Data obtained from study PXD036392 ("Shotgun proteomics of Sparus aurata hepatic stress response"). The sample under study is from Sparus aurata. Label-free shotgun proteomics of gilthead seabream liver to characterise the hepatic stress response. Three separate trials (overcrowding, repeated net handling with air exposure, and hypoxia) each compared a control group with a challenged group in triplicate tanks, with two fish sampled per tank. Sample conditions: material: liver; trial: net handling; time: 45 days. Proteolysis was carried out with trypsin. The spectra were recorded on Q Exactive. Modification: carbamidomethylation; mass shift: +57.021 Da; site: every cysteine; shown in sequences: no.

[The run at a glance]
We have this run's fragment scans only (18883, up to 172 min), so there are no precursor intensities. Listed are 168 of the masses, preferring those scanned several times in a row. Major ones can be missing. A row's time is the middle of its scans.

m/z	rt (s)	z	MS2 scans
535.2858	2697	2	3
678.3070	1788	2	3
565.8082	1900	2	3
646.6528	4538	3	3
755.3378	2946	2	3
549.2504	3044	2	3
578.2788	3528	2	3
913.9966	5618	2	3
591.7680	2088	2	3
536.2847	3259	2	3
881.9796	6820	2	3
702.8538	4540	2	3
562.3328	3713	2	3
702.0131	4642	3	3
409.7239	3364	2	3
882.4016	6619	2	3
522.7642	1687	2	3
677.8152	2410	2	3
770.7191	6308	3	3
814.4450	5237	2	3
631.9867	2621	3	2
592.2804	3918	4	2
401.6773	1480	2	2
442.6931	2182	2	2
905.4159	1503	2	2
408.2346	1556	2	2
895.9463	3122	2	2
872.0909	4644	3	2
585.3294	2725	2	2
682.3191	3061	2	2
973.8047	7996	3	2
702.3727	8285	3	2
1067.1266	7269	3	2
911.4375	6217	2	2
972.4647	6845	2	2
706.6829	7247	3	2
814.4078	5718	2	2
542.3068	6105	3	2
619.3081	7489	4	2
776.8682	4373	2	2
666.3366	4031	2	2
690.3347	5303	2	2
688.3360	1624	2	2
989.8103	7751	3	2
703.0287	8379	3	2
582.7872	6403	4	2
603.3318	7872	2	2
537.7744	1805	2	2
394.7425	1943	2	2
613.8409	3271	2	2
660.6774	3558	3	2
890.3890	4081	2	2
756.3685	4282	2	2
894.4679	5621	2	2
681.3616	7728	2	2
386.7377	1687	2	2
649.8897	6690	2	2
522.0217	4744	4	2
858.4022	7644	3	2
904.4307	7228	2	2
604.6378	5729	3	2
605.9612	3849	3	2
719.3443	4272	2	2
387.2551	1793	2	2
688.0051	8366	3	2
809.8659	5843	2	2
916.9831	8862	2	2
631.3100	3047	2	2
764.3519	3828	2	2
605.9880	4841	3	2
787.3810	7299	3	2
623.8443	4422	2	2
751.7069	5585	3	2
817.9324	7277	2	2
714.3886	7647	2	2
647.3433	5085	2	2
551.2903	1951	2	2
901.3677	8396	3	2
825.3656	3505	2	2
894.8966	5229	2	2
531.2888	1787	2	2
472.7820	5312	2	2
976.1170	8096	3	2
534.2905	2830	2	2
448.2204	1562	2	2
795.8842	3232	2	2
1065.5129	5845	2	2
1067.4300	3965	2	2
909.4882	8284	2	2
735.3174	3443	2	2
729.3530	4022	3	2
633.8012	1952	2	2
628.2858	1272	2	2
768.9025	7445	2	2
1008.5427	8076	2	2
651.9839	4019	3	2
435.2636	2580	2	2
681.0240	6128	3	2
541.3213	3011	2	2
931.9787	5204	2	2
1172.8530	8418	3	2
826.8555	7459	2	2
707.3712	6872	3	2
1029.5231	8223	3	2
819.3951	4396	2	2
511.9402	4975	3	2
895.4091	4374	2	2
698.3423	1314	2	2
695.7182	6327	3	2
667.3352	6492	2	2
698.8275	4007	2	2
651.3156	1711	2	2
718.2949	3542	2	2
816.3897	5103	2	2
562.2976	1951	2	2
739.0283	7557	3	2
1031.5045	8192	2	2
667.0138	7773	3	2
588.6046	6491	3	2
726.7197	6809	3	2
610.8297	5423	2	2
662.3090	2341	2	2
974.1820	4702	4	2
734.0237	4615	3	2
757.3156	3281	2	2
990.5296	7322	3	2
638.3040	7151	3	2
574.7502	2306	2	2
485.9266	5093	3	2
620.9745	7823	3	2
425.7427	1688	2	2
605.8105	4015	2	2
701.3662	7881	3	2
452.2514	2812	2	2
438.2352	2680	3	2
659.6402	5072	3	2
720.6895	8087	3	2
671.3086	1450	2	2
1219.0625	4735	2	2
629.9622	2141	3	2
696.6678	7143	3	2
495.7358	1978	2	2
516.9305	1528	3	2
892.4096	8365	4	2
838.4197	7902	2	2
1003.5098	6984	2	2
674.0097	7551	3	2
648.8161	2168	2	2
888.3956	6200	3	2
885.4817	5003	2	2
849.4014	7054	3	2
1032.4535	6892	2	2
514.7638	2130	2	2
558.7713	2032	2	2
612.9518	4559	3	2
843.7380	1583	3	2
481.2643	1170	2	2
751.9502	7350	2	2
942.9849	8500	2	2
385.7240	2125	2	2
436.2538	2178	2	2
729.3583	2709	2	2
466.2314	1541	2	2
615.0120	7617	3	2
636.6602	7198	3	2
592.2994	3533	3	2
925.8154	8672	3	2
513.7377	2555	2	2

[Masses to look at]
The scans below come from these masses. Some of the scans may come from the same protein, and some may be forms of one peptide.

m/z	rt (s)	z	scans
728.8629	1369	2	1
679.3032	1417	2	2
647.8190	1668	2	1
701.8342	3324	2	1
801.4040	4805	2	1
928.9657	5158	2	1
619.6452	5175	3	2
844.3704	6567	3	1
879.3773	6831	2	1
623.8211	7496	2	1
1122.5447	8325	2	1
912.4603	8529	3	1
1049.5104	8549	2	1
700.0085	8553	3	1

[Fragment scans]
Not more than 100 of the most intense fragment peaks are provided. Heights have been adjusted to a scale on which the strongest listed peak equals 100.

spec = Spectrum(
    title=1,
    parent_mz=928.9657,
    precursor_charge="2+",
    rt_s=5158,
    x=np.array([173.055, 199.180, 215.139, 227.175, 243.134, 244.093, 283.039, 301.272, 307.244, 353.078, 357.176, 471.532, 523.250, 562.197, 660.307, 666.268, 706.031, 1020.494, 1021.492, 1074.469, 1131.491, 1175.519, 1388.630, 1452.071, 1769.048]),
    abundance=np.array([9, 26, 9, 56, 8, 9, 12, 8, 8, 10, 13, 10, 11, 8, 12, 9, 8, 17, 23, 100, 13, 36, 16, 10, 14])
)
Candidates: {"ILLENVTPGMEHNFDK": "90%"}
Protein: Metalloendopeptidase (LOC115586110, A0A671XG76)
Matched peaks:
199.180  a2
215.139  internal LE-28
227.175  b2
243.134  internal LE
244.093  internal EN
357.176  internal LEN
523.250  y4
660.307  y5
666.268  internal PGMEHN
1074.469  y9
1175.519  y10
1388.630  y12

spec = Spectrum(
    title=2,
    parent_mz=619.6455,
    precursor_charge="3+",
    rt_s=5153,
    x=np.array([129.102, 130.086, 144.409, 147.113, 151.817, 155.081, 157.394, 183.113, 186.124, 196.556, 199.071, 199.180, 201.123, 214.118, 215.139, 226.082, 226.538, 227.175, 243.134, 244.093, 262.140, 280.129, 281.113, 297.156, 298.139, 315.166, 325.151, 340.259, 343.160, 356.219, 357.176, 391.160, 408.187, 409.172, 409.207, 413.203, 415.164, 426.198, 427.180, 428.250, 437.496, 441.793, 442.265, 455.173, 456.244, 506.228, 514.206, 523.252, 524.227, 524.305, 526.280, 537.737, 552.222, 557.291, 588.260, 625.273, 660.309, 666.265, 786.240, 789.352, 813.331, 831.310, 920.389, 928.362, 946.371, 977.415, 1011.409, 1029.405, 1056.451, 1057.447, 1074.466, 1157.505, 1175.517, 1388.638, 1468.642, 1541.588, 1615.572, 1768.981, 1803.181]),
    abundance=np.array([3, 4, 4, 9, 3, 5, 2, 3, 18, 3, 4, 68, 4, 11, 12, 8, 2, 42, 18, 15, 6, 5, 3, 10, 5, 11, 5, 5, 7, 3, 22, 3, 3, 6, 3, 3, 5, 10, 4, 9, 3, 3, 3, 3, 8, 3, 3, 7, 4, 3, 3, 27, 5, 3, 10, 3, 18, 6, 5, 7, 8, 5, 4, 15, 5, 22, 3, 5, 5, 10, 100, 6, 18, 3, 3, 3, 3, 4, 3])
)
Same neutral mass as scan 1, at another charge and at about the same time. The peaks in common include that scan's b2, y4, y5, y9 and y10.
Candidates: {"ILLENVTPGMEHNFDK": "99%"}
Protein: Metalloendopeptidase (LOC115586110, A0A671XG76)
Matched peaks:
129.102  y1-18
130.086  y1-17
147.113  y1
155.081  internal PG
183.113  internal VT-18
186.124  internal NV-28
199.180  a2
201.123  internal VT
214.118  internal NV
215.139  internal LE-28
226.082  internal EN-18
227.175  b2
243.134  internal LE
244.093  internal EN
262.140  y2
297.156  internal NVT-18
315.166  internal NVT
325.151  internal ENV-18
340.259  b3
343.160  internal ENV
356.219  internal LLE
357.176  internal LEN
409.207  y3
415.164  internal PGME
455.173  internal GMEH
456.244  internal LENV
506.228  y4-17
514.206  internal HNFD
523.252  y4
537.737  y9^2
552.222  internal PGMEH
588.260  y10^2
660.309  y5
666.265  internal PGMEHN
789.352  y6
920.389  y7
977.415  y8
1056.451  y9-18
1057.447  y9-17
1074.466  y9
1157.505  y10-18
1175.517  y10

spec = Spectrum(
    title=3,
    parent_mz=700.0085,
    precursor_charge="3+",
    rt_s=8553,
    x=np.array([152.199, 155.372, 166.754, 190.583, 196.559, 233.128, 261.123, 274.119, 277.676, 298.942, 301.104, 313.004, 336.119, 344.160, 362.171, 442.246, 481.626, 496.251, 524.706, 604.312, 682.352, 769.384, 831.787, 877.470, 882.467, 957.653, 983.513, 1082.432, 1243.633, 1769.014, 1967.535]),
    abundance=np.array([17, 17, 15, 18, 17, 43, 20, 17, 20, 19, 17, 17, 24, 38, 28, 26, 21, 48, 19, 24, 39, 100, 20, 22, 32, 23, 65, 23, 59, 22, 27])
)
Candidates: {"SADGYVYVPYTLSSVFSSR": "90%"}
Protein: Metalloendopeptidase (LOC115586110, A0A671XG76)
Matched peaks:
336.119  internal DGY
344.160  internal PYT-18
362.171  internal PYT
496.251  y4
682.352  y6
769.384  y7
882.467  y8
983.513  y9
1243.633  y11

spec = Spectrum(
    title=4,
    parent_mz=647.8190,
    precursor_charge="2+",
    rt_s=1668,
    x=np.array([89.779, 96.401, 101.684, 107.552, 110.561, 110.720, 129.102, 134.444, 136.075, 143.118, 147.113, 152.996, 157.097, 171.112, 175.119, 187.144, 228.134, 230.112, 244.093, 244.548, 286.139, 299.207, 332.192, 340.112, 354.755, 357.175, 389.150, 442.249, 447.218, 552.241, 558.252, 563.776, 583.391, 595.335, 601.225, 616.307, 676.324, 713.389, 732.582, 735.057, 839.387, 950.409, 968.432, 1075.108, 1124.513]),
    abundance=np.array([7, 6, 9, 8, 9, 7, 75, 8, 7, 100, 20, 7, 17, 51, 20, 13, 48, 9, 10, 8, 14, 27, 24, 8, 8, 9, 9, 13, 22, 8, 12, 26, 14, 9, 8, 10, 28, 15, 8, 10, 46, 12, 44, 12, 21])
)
Candidates: {"AVGVEYTQDGQK": "99%"}
Protein: Choline dehydrogenase (CHDH, A0A671YNX8)
Matched peaks:
129.102  y1-18
136.075  immonium Y
143.118  a2
147.113  y1
157.097  internal VG
171.112  b2
228.134  b3
230.112  internal TQ
244.093  internal QD
286.139  internal GVE
332.192  y3
447.218  y4
558.252  y5-17
676.324  y6
839.387  y7
968.432  y8
1124.513  y10

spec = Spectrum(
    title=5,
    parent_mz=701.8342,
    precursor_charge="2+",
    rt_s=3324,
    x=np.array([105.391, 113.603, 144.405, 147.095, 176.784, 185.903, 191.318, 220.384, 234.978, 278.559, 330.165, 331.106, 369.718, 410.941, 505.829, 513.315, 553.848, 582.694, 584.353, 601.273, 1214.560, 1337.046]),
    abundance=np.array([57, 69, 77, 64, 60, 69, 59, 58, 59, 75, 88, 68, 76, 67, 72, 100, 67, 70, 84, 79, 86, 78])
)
Candidates: {"LTDMQDDAPAIGR": "90%"}
Protein: Ecm29 proteasome adaptor and scaffold (ECPAS, A0A671YEI5)
Matched peaks:
330.165  b3
513.315  y5
584.353  y6

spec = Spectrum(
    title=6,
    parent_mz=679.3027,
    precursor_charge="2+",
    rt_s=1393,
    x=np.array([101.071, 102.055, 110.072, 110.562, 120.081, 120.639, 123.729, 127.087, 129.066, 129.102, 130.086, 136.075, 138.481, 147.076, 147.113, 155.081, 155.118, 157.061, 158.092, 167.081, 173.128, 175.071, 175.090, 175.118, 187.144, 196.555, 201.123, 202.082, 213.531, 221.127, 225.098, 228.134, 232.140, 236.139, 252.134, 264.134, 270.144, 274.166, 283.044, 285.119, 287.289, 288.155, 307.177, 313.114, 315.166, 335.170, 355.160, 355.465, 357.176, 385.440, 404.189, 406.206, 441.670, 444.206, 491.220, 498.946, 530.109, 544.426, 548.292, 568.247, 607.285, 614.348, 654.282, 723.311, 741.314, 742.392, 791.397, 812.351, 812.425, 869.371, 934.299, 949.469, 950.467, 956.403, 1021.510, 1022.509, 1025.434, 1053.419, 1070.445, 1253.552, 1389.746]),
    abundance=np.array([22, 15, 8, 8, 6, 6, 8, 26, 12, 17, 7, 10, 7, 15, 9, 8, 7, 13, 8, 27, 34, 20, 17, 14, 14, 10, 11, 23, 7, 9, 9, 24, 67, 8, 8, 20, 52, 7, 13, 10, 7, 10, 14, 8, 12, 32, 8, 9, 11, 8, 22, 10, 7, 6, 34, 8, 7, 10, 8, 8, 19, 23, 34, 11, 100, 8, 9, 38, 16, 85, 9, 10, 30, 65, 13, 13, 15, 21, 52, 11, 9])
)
Candidates: {"SSLNSGASYSGN[Deamidated]GR": "99%"}
Protein: Dolichyl-diphosphooligosaccharide--protein glycosyltransferase subunit STT3B (STT3B, A0A671VNG1)
Matched peaks:
101.071  internal GA-28
129.066  internal GA
136.075  immonium Y
147.076  a2
157.061  b2-18
158.092  y1-17
173.128  internal SL-28
175.071  b2
175.118  y1
201.123  internal SL
202.082  internal NS
228.134  internal LN
232.140  y2
270.144  b3-18
288.155  b3
315.166  internal SLN
404.189  y4
491.220  y5
654.282  y6
741.314  y7
812.351  y8
869.371  y9
956.403  y10
1053.419  y11-17
1070.445  y11

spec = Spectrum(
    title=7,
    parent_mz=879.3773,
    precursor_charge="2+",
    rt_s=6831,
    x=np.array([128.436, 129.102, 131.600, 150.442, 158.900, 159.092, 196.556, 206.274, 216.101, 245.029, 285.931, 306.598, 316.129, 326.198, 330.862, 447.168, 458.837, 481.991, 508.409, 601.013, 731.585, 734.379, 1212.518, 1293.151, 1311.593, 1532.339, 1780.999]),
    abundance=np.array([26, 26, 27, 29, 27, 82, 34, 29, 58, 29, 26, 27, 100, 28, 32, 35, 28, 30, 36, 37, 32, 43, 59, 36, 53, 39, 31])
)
Candidates: {"WEMVSNENFEDVMK": "60%", "anything else": "40%"}
Protein: Cellular retinoic acid-binding protein 1 (RBP2, A0A185NW17), if the peptide is right
Matched peaks:
129.102  y1-18
159.092  immonium W
316.129  b2
447.168  b3
1212.518  y10
1311.593  y11

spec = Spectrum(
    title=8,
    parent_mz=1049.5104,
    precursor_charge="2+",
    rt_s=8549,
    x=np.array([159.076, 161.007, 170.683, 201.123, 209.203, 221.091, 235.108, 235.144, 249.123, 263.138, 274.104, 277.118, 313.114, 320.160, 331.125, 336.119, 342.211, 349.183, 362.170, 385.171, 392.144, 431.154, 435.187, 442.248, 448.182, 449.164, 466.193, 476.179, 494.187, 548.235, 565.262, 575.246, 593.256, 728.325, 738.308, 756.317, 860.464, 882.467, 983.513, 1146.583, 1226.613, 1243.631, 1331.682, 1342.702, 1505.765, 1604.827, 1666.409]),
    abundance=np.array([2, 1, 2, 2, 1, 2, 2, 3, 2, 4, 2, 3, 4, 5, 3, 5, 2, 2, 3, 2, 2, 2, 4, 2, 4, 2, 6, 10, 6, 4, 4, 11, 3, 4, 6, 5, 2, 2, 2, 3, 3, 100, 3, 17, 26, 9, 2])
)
The same neutral mass as scan 3, at another charge and at about the same time. The peaks in common include that scan's y8, y9 and y11.
Candidates: {"SADGYVYVPYTLSSVFSSR": "99%"}
Protein: Metalloendopeptidase (LOC115586110, A0A671XG76)
Matched peaks:
159.076  b2
201.123  internal LS
221.091  internal GY
235.108  internal FS
235.144  internal YV-28
263.138  internal YV
274.104  b3
313.114  b4-18
320.160  internal GYV
331.125  b4
336.119  internal DGY
349.183  y3
362.170  internal PYT
435.187  internal DGYV
466.193  a5
476.179  b5-18
494.187  b5
565.262  a6
575.246  b6-18
593.256  b6
728.325  a7
738.308  b7-18
756.317  b7
882.467  y8
983.513  y9
1146.583  y10
1226.613  y11-17
1243.631  y11
1342.702  y12
1505.765  y13
1604.827  y14

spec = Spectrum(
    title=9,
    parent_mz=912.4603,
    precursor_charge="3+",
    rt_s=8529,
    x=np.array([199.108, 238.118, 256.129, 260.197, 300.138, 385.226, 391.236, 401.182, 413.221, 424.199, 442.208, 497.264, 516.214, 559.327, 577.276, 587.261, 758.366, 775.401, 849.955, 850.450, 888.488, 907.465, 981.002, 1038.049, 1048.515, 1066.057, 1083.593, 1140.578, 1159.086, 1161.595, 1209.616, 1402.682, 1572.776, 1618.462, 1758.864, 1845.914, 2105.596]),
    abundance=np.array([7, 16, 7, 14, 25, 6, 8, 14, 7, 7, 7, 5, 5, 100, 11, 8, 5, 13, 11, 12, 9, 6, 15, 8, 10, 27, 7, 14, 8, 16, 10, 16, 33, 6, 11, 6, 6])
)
Candidates: {"YGPTWGIFDGRQPVLCITDPAMIK": "99%"}
Protein: Cytochrome P450 3A (LOC115579252, A0A671TVE8)
Matched peaks:
199.108  internal PT
238.118  internal GPT-18
256.129  internal GPT
260.197  y2
300.138  b3-18
391.236  y3
401.182  b4-18
413.221  internal PAMI
442.208  internal GPTW
559.327  y5
587.261  b5-18
758.366  y7-17
775.401  y7
849.955  y15^2
850.450  y15^2 M+1
888.488  y8
907.465  y16^2
981.002  b17^2
1048.515  y9
1066.057  y19^2
1159.086  y20^2
1161.595  y10
1209.616  y21^2

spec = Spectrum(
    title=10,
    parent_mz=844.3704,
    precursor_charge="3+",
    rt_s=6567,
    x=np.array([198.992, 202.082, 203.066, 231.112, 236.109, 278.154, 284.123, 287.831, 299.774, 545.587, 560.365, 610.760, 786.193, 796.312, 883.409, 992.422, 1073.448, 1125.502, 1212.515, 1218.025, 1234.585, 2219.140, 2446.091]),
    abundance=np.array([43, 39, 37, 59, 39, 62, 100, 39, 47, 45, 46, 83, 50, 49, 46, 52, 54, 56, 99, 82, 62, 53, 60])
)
Candidates: {"PADYNGRWEMVSNENFEDVMK": "90%"}
Protein: Cellular retinoic acid-binding protein 1 (RBP2, A0A185NW17)
Matched peaks:
278.154  y2
284.123  b3
610.760  b10^2
1125.502  y9
1212.515  y10

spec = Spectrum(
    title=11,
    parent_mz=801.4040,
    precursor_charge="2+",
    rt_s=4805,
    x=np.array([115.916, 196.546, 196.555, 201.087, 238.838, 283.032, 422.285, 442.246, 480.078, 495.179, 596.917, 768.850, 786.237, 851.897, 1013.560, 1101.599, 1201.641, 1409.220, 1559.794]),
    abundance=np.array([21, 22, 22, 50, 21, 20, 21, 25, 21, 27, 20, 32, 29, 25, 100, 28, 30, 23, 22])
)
Candidates: {"AEAETSPAELSVLER": "60%", "anything else": "40%"}
Protein: Chitinase domain-containing protein 1 (chid1, A0A671WFZ7), if the peptide is right
Matched peaks:
201.087  b2
1013.560  y9
1201.641  y11

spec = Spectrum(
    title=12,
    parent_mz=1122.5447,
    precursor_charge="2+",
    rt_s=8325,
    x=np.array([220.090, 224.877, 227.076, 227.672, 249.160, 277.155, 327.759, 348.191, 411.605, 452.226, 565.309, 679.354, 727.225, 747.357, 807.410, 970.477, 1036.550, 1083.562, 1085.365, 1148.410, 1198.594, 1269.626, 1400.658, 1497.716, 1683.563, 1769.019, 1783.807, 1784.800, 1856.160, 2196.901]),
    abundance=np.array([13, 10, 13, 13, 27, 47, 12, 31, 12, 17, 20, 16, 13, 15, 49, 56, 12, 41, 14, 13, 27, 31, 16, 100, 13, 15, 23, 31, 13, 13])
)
Candidates: {"LYAIGDNPMADIYGANLYNR": "99%"}
Protein: Haloacid dehalogenase-like hydrolase domain-containing 5 (HDHD5, A0A671U0D4)
Matched peaks:
249.160  a2
277.155  b2
348.191  b3
452.226  y3
565.309  y4
679.354  y5
807.410  y7
970.477  y8
1083.562  y9
1198.594  y10
1269.626  y11
1400.658  y12
1497.716  y13
1783.807  y16
1784.800  y16 M+1

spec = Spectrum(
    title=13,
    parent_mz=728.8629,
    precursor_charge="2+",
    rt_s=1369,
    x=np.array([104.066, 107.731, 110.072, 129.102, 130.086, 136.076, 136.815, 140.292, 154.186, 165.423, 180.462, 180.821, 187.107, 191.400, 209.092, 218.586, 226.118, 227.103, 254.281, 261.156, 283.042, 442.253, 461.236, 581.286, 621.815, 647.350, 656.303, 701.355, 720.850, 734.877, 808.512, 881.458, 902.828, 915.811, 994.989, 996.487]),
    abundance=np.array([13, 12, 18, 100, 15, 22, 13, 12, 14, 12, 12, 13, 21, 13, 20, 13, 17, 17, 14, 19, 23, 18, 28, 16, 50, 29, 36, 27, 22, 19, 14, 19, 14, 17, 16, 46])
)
Candidates: {"VDYLRPHDEANK": "90%"}
Protein: Proteasome subunit beta (PSMB7, A0A671XMX3)
Matched peaks:
110.072  immonium H
129.102  y1-18
130.086  y1-17
136.076  immonium Y
187.107  a2
261.156  y2
461.236  y4
621.815  y10^2
647.350  b5
881.458  b7
996.487  b8

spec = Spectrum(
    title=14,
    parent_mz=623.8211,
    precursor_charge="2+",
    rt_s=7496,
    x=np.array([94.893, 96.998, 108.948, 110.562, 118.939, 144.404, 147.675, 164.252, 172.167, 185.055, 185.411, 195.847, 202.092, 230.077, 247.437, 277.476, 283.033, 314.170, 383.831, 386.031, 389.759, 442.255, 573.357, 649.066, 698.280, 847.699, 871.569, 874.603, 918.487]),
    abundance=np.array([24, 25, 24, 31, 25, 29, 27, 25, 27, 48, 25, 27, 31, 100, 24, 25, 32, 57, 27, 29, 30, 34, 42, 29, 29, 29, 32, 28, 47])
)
Candidates: {"DNVDMVLEALK": "90%"}
Protein: Alanine--glyoxylate aminotransferase (AGXT, A0A671VS72)
Matched peaks:
230.077  b2
573.357  y5
918.487  y8

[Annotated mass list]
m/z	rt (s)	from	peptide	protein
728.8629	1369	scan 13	VDYLRPHDEANK	PSMB7
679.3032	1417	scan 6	SSLNSGASYSGN[Deamidated]GR	STT3B
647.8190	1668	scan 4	AVGVEYTQDGQK	CHDH
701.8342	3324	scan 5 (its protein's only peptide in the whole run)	LTDMQDDAPAIGR	ECPAS (rests on one peptide)
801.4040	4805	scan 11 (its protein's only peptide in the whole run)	AEAETSPAELSVLER (uncertain)	chid1, if the peptide is right (rests on one peptide)
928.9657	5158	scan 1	ILLENVTPGMEHNFDK	Metalloendopeptidase (A0A671XG76)
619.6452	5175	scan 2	ILLENVTPGMEHNFDK	Metalloendopeptidase (A0A671XG76)
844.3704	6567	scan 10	PADYNGRWEMVSNENFEDVMK	RBP2
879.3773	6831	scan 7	WEMVSNENFEDVMK (uncertain)	RBP2, if the peptide is right
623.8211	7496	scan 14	DNVDMVLEALK	AGXT
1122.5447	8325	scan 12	LYAIGDNPMADIYGANLYNR	HDHD5
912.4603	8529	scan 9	YGPTWGIFDGRQPVLCITDPAMIK	Cytochrome P450 3A (A0A671TVE8)
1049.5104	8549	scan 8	SADGYVYVPYTLSSVFSSR	Metalloendopeptidase (A0A671XG76)
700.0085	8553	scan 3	SADGYVYVPYTLSSVFSSR	Metalloendopeptidase (A0A671XG76)

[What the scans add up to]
- Scans 1, 2, 3 and 8: 2 peptides of Metalloendopeptidase (LOC115586110, A0A671XG76). These scans cover residues 73-91 and 180-195 of its 256 residues.